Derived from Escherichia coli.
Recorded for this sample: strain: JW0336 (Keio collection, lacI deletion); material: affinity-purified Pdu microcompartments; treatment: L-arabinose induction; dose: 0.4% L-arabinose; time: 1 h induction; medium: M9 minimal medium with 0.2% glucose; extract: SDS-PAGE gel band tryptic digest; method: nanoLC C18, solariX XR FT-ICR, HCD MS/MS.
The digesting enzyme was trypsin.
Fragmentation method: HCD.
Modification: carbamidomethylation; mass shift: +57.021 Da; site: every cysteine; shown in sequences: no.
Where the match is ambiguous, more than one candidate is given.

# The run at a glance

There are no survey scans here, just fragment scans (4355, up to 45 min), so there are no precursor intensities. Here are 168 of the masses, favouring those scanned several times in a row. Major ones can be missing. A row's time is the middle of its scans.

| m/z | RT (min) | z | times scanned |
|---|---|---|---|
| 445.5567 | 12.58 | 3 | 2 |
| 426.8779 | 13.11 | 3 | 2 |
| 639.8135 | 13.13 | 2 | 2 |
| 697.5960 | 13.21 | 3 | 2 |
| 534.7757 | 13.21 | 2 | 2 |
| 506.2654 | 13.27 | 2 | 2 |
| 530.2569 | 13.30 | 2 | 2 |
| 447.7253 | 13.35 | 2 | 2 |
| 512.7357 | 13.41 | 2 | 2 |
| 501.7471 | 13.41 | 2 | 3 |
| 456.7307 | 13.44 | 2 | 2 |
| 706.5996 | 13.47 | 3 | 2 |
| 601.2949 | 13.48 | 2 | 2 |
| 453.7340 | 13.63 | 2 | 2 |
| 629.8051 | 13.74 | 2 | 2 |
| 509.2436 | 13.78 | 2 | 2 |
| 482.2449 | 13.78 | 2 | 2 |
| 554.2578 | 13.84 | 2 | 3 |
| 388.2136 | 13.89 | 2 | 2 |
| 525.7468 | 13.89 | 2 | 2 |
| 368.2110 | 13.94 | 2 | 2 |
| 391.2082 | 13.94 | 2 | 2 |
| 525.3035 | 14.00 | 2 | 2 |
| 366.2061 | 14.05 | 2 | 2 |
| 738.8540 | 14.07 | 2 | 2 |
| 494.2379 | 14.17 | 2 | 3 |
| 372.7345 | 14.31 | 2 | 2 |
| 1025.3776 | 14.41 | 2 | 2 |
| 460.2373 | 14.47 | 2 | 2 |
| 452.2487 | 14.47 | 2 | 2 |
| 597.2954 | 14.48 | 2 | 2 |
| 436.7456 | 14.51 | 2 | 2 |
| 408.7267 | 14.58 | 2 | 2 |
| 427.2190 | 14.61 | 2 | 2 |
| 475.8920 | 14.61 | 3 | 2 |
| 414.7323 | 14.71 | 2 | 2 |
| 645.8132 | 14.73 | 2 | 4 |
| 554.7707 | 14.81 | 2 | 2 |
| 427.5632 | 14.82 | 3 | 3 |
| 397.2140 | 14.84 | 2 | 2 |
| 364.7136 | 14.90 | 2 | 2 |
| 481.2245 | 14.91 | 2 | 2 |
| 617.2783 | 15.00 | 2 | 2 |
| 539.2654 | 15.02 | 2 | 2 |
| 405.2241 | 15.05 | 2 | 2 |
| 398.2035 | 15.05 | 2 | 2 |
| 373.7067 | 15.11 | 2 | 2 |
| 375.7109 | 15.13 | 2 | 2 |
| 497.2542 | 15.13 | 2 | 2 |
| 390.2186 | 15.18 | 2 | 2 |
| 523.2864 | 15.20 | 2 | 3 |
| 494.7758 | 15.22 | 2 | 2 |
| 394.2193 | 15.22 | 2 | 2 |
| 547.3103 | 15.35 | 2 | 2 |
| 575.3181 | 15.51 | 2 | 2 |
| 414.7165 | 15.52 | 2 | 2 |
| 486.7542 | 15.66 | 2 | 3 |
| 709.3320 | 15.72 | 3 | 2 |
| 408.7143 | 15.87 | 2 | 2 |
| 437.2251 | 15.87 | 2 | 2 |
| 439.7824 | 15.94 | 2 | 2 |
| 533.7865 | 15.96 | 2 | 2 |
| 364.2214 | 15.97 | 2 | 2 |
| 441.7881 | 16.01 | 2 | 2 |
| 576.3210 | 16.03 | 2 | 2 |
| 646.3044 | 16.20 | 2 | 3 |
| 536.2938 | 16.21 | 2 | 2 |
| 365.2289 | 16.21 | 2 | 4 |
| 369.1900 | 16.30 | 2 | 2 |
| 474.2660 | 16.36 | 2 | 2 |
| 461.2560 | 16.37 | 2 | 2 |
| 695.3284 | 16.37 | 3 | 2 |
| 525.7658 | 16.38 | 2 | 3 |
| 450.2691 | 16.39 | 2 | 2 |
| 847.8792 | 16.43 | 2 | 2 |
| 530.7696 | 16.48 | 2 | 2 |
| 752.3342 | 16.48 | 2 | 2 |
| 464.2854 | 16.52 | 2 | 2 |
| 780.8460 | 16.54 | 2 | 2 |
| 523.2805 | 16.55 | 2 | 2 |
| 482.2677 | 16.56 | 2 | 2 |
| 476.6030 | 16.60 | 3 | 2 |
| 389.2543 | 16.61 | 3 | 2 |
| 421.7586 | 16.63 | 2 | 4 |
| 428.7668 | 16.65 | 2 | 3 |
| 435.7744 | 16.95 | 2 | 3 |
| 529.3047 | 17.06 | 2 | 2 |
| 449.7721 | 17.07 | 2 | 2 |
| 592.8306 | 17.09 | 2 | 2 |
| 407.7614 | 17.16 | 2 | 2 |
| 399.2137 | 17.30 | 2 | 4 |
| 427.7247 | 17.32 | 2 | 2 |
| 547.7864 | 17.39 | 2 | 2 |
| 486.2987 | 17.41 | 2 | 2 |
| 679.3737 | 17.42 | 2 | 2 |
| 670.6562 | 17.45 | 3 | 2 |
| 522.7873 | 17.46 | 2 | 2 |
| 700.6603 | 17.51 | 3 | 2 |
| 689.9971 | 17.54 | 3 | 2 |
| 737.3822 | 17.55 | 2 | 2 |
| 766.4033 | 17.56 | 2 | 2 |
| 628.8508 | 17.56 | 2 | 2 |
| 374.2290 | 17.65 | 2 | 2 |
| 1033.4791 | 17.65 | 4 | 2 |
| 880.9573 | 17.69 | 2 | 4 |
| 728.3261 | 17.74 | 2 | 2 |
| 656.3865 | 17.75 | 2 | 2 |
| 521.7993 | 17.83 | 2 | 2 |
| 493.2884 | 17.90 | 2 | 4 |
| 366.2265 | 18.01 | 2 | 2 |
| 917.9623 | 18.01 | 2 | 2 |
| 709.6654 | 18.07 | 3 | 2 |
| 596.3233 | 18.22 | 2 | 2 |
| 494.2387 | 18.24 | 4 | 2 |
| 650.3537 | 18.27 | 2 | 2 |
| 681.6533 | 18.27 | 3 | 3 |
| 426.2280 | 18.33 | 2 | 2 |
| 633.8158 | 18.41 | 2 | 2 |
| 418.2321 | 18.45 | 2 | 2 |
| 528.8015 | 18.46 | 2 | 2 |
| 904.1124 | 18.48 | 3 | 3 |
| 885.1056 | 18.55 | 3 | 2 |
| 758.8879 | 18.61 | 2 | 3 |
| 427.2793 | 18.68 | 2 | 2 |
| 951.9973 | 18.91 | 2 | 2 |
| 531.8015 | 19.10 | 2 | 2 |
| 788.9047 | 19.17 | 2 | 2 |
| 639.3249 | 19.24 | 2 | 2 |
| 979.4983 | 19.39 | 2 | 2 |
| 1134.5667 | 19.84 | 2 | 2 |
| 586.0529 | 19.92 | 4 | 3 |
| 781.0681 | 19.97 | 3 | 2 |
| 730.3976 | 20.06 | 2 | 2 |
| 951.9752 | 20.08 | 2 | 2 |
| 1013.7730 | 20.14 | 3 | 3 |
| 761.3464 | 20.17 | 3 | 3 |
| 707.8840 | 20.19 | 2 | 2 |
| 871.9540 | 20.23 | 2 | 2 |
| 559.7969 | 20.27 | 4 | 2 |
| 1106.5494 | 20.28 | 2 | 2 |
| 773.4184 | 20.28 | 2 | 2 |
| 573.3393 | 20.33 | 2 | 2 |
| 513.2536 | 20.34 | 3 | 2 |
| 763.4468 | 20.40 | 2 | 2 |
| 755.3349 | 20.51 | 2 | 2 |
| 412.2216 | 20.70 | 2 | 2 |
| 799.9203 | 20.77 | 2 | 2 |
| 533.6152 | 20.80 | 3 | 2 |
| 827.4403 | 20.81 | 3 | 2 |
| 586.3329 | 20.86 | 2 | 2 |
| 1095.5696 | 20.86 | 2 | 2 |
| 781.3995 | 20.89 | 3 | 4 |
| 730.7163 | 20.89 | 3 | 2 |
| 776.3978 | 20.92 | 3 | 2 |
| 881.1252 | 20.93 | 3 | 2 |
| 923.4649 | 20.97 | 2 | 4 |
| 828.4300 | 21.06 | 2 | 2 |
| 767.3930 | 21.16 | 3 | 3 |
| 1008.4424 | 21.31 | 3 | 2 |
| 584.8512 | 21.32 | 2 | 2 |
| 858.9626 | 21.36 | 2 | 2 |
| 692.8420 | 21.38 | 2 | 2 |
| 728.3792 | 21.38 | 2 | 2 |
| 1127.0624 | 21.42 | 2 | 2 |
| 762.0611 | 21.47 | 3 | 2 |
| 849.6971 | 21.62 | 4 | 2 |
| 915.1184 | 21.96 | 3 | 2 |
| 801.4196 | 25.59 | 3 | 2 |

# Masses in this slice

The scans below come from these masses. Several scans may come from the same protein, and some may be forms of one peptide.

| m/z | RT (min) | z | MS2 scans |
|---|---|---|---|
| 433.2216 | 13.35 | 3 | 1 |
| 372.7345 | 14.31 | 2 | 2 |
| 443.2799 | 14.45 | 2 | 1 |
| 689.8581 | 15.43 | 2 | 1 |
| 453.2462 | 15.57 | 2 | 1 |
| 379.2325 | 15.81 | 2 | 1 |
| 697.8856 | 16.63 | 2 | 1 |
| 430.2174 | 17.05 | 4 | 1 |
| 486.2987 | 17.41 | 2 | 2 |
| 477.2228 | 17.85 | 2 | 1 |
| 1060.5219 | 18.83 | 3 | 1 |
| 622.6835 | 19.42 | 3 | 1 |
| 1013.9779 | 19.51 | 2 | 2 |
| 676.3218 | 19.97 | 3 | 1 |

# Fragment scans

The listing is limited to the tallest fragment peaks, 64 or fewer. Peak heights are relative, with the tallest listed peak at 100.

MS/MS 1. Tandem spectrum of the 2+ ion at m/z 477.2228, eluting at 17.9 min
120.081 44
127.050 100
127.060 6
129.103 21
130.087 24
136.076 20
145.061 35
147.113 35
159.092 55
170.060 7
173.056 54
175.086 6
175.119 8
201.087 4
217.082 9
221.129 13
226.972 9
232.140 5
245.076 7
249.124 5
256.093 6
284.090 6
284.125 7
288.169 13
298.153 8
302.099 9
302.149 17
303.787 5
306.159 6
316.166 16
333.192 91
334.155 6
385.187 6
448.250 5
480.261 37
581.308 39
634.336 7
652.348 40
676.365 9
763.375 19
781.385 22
Peak labels:
- Imm-F, 120.08
- y1-18, 129.10
- y1-17, 130.09
- a2, 145.06
- y1, 147.11
- Imm-W, 159.09
- b2, 173.06
- int. EA, 201.09
- int. DE-28, 217.08
- int. TF-28, 221.13
- int. DE, 245.08
- int. TF, 249.12
- b3-18, 284.09
- b3, 302.10
- int. FW-28, 306.16
- y2-17, 316.17
- y2, 333.19
- int. FW, 334.16
- y3, 480.26
- y4, 581.31
- y5-18, 634.34
- y5, 652.35
- y6-18, 763.38
- y6, 781.39
Sequences that fit:
- GDEATFWK, 99%
Source protein: Anaerobic ribonucleoside-triphosphate reductase (nrdD, P28903)

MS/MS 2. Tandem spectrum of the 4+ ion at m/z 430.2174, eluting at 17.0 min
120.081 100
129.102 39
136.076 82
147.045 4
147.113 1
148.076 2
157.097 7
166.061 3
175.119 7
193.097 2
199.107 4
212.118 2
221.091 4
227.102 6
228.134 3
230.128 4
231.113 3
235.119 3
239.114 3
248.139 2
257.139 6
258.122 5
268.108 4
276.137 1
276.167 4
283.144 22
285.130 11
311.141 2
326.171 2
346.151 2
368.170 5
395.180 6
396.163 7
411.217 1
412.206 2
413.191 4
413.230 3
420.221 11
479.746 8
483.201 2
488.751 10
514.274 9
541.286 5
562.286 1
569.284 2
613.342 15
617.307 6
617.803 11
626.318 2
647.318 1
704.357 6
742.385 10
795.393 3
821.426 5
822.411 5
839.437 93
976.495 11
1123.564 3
Peak labels:
- Imm-F, 120.08
- int. GV-28, 129.10
- Imm-Y, 136.08
- int. GV, 157.10
- y1, 175.12
- int. YG-28, 193.10
- int. PE-28, 199.11
- int. YG, 221.09
- int. PE, 227.10
- int. VQ, 228.13
- int. HP, 235.12
- int. TH, 239.11
- int. QF-28, 248.14
- int. QF, 276.14
- y2, 276.17
- a2, 283.14
- b2, 311.14
- y8(3+), 326.17
- y7-18(2+), 411.22
- int. QFH, 413.19
- y3, 413.23
- y7(2+), 420.22
- y8-18(2+), 479.75
- y8(2+), 488.75
- y4, 514.27
- y9(2+), 562.29
- y5, 613.34
- y10-18(2+), 617.31
- y10-17(2+), 617.80
- y10(2+), 626.32
- y12(2+), 704.36
- y6, 742.39
- y7-18, 821.43
- y7-17, 822.41
- y7, 839.44
- y8, 976.50
- y9, 1123.56
Sequences that fit:
- FYGVQFHPEVTHTR, 99%
Source protein: GMP synthase [glutamine-hydrolyzing] (guaA, P64295)

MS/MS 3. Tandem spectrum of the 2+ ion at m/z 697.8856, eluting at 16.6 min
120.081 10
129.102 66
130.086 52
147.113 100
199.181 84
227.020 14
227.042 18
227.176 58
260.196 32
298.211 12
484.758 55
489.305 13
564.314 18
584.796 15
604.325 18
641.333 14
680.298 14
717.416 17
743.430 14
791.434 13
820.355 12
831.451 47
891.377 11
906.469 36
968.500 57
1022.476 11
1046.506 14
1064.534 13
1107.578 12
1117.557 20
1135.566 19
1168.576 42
Peak labels:
- y1-18, 129.10
- y1-17, 130.09
- y1, 147.11
- a2, 199.18
- b2, 227.18
- y2, 260.20
- b3, 298.21
- y9(2+), 484.76
- y5, 489.31
- b5, 564.31
- y11(2+), 584.80
- y6, 604.33
- y12(2+), 641.33
- y7, 717.42
- b7, 791.43
- y8, 831.45
- b8, 906.47
- y9, 968.50
- b10-18, 1046.51
- b10, 1064.53
- a11, 1107.58
- b11-18, 1117.56
- b11, 1135.57
- y11, 1168.58
Sequences that fit:
- LLAEHNLDASAIK, 99%
Source protein: Dihydrolipoyllysine-residue succinyltransferase component of 2-oxoglutarate dehydrogenase complex (sucB, P0AFG7)

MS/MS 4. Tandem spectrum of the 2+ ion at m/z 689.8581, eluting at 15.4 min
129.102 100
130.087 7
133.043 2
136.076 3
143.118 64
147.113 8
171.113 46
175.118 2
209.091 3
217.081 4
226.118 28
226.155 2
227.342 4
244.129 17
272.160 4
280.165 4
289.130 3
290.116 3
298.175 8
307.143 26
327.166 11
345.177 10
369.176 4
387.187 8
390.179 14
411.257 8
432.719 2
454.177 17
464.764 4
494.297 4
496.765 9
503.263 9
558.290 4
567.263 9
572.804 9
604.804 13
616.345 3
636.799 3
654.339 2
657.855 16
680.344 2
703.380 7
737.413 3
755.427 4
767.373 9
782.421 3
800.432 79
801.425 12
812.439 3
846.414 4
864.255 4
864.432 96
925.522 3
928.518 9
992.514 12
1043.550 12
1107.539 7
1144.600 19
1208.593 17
Peak labels:
- y1-18, 129.10
- y1-17, 130.09
- Imm-C(cam), 133.04
- a2, 143.12
- y1, 147.11
- b2, 171.11
- int. TD, 217.08
- int. KP, 226.16
- int. DK, 244.13
- b3, 272.16
- int. PSL-18, 280.17
- y2-18, 289.13
- y2-17, 290.12
- int. PSL, 298.18
- y2, 307.14
- int. TDK-18, 327.17
- int. TDK, 345.18
- b4-18, 369.18
- b4, 387.19
- y3-64, 390.18
- int. PSLL, 411.26
- y7(2+), 432.72
- y3, 454.18
- y8-64(2+), 464.76
- y8(2+), 496.77
- y4-64, 503.26
- int. PSLLM[+15.9949], 558.29
- y4, 567.26
- y10-64(2+), 572.80
- y10(2+), 604.80
- y5-64, 616.35
- y11(2+), 654.34
- parent-64(2+), 657.86
- y5, 680.34
- y6-64, 703.38
- y6, 767.37
- y7-64, 800.43
- b8, 812.44
- y7-18, 846.41
- y7, 864.43
- b9, 925.52
- y8, 992.51
- y9-64, 1043.55
- y9, 1107.54
- y10-64, 1144.60
- y10, 1208.59
Sequences that fit:
- AVTDKPSLLM[+15.9949]CK, 99%
Source protein: Transketolase 1 (tktA, P27302)

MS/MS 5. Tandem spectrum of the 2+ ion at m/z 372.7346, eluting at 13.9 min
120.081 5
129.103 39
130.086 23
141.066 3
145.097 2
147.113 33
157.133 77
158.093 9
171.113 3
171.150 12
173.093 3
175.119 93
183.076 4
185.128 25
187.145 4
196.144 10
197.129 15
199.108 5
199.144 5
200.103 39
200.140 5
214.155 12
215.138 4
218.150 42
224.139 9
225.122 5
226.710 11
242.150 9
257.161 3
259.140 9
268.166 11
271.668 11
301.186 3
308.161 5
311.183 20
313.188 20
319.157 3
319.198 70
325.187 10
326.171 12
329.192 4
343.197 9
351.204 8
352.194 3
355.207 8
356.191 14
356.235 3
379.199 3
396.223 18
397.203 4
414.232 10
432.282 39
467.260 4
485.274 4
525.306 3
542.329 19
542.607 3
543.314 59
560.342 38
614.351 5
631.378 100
Peak labels:
- y1-18, 129.10
- y1-17, 130.09
- int. TA-28, 145.10
- y1, 147.11
- a2, 157.13
- int. TA, 173.09
- b2, 185.13
- int. LT-28, 187.15
- int. LT-18, 197.13
- int. AQ, 200.10
- y2-18, 200.14
- int. QL-28, 214.16
- int. LT, 215.14
- y2, 218.15
- int. QL, 242.15
- y5-18(2+), 271.67
- y3-18, 301.19
- b3, 313.19
- y3, 319.20
- int. QLT-18, 325.19
- int. QLT, 343.20
- int. AQLT, 414.23
- y4, 432.28
- y5-18, 542.33
- y5-17, 543.31
- y5, 560.34
- y6-17, 614.35
- y6, 631.38
Sequences that fit:
- LAQLTAK, 99%
Source protein: Arginine--tRNA ligase (argS, P11875)

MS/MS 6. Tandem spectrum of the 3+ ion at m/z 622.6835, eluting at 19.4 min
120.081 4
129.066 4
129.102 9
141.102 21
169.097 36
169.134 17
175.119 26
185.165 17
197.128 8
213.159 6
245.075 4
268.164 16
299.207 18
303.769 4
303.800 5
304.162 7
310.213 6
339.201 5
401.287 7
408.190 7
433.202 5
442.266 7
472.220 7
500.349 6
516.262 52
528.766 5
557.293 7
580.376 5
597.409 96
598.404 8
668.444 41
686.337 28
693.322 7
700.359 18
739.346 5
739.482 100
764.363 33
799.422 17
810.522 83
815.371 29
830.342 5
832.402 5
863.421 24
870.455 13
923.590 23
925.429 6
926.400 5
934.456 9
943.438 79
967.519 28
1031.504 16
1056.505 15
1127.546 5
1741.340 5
Peak labels:
- int. AP-28, 141.10
- int. AP, 169.10
- int. PV-28, 169.13
- y1, 175.12
- int. VI-28, 185.17
- int. PV, 197.13
- int. VI, 213.16
- int. DE, 245.08
- int. APV, 268.16
- y5(2+), 299.21
- int. PVI, 310.21
- int. AAPV, 339.20
- y3, 401.29
- b7(2+), 408.19
- b4, 442.27
- b8(2+), 472.22
- y4, 500.35
- b9(2+), 528.77
- b5, 557.29
- y5-17, 580.38
- y5, 597.41
- y6, 668.44
- b6, 686.34
- y7, 739.48
- y8, 810.52
- b7, 815.37
- y9, 923.59
- b8-18, 925.43
- b8-17, 926.40
- b8, 943.44
- b9, 1056.51
- b10, 1127.55
Sequences that fit:
- KAEIDEEQLAAAPVIIR, 99%
Source protein: Arginine--tRNA ligase (argS, P11875)

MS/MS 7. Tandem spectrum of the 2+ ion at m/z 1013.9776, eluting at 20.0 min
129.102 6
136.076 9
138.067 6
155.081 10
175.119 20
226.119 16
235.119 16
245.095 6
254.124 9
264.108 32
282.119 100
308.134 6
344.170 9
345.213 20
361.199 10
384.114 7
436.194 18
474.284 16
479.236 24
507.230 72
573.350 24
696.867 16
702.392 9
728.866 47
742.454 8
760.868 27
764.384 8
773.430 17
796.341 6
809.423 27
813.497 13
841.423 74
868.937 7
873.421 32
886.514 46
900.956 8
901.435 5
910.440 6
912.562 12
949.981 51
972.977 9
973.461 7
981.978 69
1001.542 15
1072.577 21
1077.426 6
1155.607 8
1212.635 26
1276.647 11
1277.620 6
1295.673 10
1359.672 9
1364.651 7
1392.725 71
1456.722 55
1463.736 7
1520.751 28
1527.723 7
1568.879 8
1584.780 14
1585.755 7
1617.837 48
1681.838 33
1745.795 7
Peak labels:
- y1, 175.12
- int. PGA, 226.12
- a3, 254.12
- b3-18, 264.11
- b3, 282.12
- y2-17, 344.17
- y2, 361.20
- b5, 436.19
- y3, 474.28
- a6, 479.24
- b6, 507.23
- y4, 573.35
- y5, 702.39
- y13-64(2+), 728.87
- y13(2+), 760.87
- y6, 773.43
- y16-64(2+), 841.42
- y16(2+), 873.42
- y7, 886.51
- parent-64(2+), 981.98
- y8, 1001.54
- y9, 1072.58
- y11-64, 1212.64
- y12-64, 1359.67
- y13-64, 1456.72
- y15-64, 1584.78
- y16-64, 1681.84
Sequences that fit:
- SGHPGAPM[+15.9949]GM[+15.9949]ADIAEVLWR, 99%
Source protein: Transketolase 1 (tktA, P27302)

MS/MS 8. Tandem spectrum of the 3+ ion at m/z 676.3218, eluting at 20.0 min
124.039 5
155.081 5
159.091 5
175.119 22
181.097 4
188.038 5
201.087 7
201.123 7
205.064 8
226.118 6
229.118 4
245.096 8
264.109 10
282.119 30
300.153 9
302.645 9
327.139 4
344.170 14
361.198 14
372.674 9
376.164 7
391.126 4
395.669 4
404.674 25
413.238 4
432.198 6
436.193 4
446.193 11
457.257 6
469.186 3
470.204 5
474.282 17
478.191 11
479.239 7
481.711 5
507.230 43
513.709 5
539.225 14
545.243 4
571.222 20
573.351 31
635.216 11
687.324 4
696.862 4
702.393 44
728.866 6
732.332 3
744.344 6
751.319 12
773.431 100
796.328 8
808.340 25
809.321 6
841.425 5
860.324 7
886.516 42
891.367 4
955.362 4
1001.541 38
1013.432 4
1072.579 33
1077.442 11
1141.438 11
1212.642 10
Same neutral mass as scan 7, in a different charge state and at about the same time. Shared peaks include that scan's y2, y3, y4, y5, y6, y7, y8 and y9.
Peak labels:
- int. PG, 155.08
- Imm-W, 159.09
- y1, 175.12
- int. AE, 201.09
- int. DI-28, 201.12
- int. M[+15.9949]G, 205.06
- int. PGA, 226.12
- int. DI, 229.12
- int. PM[+15.9949], 245.10
- b3-18, 264.11
- b3, 282.12
- int. ADI, 300.15
- b7(2+), 302.65
- y2-17, 344.17
- y2, 361.20
- b8(2+), 376.16
- int. GM[+15.9949]AD, 391.13
- b9-18(2+), 395.67
- b9(2+), 404.67
- int. IAEV, 413.24
- b5, 436.19
- y3-17, 457.26
- b10-18(2+), 469.19
- int. PGAPM[+15.9949], 470.20
- y3, 474.28
- b10(2+), 478.19
- a6, 479.24
- b6, 507.23
- b11(2+), 513.71
- b12(2+), 571.22
- y4, 573.35
- int. PM[+15.9949]GM[+15.9949]AD, 635.22
- b8-64, 687.32
- y5, 702.39
- b9-64, 744.34
- b8, 751.32
- y6, 773.43
- b9, 808.34
- y7, 886.52
- y8, 1001.54
- y9, 1072.58
- b12-64, 1077.44
- b12, 1141.44
- y11-64, 1212.64
Sequences that fit:
- SGHPGAPM[+15.9949]GM[+15.9949]ADIAEVLWR, 99%
Source protein: Transketolase 1 (tktA, P27302)

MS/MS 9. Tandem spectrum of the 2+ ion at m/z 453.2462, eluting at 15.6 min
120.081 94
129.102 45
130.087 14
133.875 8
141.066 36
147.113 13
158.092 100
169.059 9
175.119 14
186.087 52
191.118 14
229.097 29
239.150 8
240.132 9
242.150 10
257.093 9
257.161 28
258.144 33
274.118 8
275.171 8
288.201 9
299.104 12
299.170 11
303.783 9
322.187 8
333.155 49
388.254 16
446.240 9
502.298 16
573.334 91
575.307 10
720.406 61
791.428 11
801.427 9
Peak labels:
- Imm-F, 120.08
- y1-18, 129.10
- y1-17, 130.09
- y1, 147.11
- a2, 158.09
- b2-17, 169.06
- b2, 186.09
- int. LQ, 242.15
- y2-18, 257.16
- y2-17, 258.14
- y2, 275.17
- int. ANL, 299.17
- b3, 333.16
- y3, 388.25
- int. FANL, 446.24
- y4, 502.30
- y5, 573.33
- y6, 720.41
Sequences that fit:
- NAFANLQK, 99%
Source protein: PTS system glucose-specific EIICB component (ptsG, P69788)

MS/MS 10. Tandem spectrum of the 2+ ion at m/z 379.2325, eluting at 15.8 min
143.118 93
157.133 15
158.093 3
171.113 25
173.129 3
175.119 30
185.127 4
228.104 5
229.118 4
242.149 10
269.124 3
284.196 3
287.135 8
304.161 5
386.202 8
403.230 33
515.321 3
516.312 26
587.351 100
Peak labels:
- a2, 143.12
- int. IA-28, 157.13
- y1-17, 158.09
- b2, 171.11
- y1, 175.12
- int. IA, 185.13
- int. VE, 229.12
- b3, 242.15
- int. AIV, 284.20
- y2-17, 287.14
- y2, 304.16
- y3-17, 386.20
- y3, 403.23
- y4, 516.31
- y5, 587.35
Sequences that fit:
- GIAIVER, 98%
Source protein: Anaerobic ribonucleoside-triphosphate reductase (nrdD, P28903) (or a close relative)

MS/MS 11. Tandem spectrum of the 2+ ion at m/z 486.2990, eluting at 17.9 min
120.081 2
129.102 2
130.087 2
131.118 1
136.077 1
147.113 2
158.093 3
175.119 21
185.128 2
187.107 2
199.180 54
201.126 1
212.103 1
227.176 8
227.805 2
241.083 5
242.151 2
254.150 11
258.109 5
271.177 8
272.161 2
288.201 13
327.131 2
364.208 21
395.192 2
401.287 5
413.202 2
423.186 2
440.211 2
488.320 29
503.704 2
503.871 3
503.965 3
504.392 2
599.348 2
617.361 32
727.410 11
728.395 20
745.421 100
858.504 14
Peak labels:
- y1-17, 158.09
- y1, 175.12
- a2, 199.18
- b2, 227.18
- int. IQ, 242.15
- int. QE, 258.11
- y2-17, 271.18
- y2, 288.20
- y6-18(2+), 364.21
- y3, 401.29
- y4, 488.32
- y5-18, 599.35
- y5, 617.36
- y6-18, 727.41
- y6-17, 728.40
- y6, 745.42
- y7, 858.50
Sequences that fit:
- LIQESILR, 99%
Source protein: Anaerobic ribonucleoside-triphosphate reductase (nrdD, P28903)

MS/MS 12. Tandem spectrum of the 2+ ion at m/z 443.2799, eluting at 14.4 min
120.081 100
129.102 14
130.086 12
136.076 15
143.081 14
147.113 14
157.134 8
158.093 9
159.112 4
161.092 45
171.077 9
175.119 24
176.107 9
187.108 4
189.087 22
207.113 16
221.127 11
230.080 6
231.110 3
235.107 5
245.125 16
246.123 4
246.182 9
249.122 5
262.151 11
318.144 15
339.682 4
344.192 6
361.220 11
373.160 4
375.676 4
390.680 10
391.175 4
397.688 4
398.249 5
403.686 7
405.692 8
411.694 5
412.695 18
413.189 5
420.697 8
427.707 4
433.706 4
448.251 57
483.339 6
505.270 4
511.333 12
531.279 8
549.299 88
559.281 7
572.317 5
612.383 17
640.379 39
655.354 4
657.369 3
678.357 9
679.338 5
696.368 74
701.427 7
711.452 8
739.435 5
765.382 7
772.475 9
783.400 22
Peak labels:
- y1-18, 129.10
- y1-17, 130.09
- y1, 147.11
- a2, 157.13
- y2, 246.18
- b7-18(2+), 361.22
- a6, 612.38
- b6, 640.38
- y6, 701.43
- a7, 711.45
- b7, 739.44
- y7, 772.48
Sequences that fit:
- IARLEGVK, 55%
Source protein: Anaerobic ribonucleoside-triphosphate reductase (nrdD, P28903), if the peptide is right

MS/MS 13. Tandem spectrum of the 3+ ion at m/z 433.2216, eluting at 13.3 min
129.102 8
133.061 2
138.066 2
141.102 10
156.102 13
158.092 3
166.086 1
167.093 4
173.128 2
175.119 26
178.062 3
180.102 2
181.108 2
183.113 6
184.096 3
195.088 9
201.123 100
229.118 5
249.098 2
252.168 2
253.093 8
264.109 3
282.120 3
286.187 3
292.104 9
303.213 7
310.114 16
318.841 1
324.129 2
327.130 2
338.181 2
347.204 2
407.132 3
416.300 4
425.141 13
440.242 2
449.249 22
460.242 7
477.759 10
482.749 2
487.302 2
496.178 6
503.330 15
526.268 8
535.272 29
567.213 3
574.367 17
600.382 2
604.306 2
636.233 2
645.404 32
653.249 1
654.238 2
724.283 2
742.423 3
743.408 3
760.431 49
Peak labels:
- y1-17, 158.09
- int. GH-28, 167.09
- y1, 175.12
- int. GH, 195.09
- a2, 201.12
- b2, 229.12
- y4(2+), 252.17
- int. HD, 253.09
- y2-17, 286.19
- y2, 303.21
- int. DGH, 310.11
- y9(3+), 318.84
- int. HDA, 324.13
- b6(2+), 327.13
- y3, 416.30
- int. DGHD, 425.14
- y8-18(2+), 440.24
- y8(2+), 449.25
- y9(2+), 477.76
- y4, 503.33
- y10-18(2+), 526.27
- y10(2+), 535.27
- y5, 574.37
- y6, 645.40
- b6, 653.25
- b7, 724.28
- y7-18, 742.42
- y7-17, 743.41
- y7, 760.43
Sequences that fit:
- DIDGHDAASIKR, 99%
Source protein: Transketolase 1 (tktA, P27302)

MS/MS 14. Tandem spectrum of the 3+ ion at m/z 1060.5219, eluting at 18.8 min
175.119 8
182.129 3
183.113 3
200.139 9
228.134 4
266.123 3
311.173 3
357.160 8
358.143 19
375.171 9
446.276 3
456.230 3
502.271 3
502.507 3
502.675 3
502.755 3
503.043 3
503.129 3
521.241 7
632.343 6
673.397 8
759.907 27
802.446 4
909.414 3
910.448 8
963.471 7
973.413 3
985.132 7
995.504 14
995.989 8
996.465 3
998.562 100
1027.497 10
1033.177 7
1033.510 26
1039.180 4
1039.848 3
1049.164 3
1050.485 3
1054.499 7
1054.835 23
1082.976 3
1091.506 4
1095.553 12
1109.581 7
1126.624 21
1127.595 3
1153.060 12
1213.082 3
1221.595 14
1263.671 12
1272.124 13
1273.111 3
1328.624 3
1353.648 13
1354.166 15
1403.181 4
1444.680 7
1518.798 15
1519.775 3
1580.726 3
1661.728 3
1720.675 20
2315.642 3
Peak labels:
- y1, 175.12
- a2, 200.14
- b2, 228.13
- int. HQ, 266.12
- b3-64, 311.17
- b3-18, 357.16
- b3-17, 358.14
- b3, 375.17
- y4, 446.28
- b4-18, 456.23
- y11(2+), 632.34
- y6, 673.40
- y14(2+), 759.91
- y7, 802.45
- y17(2+), 910.45
- b8-17, 973.41
- y19(2+), 995.50
- y9, 998.56
- parent-64(3+), 1039.18
- parent-18(3+), 1054.50
- parent-17(3+), 1054.84
- b20-17(2+), 1082.98
- b20(2+), 1091.51
- y21(2+), 1095.55
- y10-17, 1109.58
- y10, 1126.62
- y22(2+), 1153.06
- y23-17(2+), 1213.08
- y23(2+), 1221.60
- y11, 1263.67
- y24(2+), 1272.12
- y25(2+), 1353.65
- b26(2+), 1403.18
- y14, 1518.80
- b15, 1661.73
Sequences that fit:
- QVM[+15.9949]VYTHDSIGLGEDGPTHQPVEQVASLR, 99%
Source protein: Transketolase 1 (tktA, P27302)

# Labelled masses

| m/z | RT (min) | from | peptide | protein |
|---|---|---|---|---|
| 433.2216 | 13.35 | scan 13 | DIDGHDAASIKR | tktA |
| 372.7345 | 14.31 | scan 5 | LAQLTAK | argS |
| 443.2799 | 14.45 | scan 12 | IARLEGVK (uncertain) | nrdD, if the peptide is right |
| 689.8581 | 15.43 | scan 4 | AVTDKPSLLM[+15.9949]CK | tktA |
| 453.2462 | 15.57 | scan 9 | NAFANLQK | ptsG |
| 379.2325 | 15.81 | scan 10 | GIAIVER | nrdD (or a close relative) |
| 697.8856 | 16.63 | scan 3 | LLAEHNLDASAIK | sucB |
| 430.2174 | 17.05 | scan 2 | FYGVQFHPEVTHTR | guaA |
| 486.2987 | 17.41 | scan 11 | LIQESILR | nrdD |
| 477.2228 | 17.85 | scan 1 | GDEATFWK | nrdD |
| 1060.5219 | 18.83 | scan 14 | QVM[+15.9949]VYTHDSIGLGEDGPTHQPVEQVASLR | tktA |
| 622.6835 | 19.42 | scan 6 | KAEIDEEQLAAAPVIIR | argS |
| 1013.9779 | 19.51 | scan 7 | SGHPGAPM[+15.9949]GM[+15.9949]ADIAEVLWR | tktA |
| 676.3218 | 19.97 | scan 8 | SGHPGAPM[+15.9949]GM[+15.9949]ADIAEVLWR | tktA |

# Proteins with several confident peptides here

- Scans 1, 10 and 11: 3 peptides of Anaerobic ribonucleoside-triphosphate reductase (nrdD, P28903). These scans cover residues 305-312, 422-429 and 517-523 of its 712 residues. 1 of the peptides could also come from a close relative. Scan 12 may belong here too.
- Scans 4, 7, 8, 13 and 14: 4 peptides of Transketolase 1 (tktA, P27302). These scans cover residues 24-42, 215-226, 233-244 and 455-483 of its 663 residues.
- Scans 5 and 6: 2 peptides of Arginine--tRNA ligase (argS, P11875). These scans cover residues 473-489 and 554-560 of its 577 residues.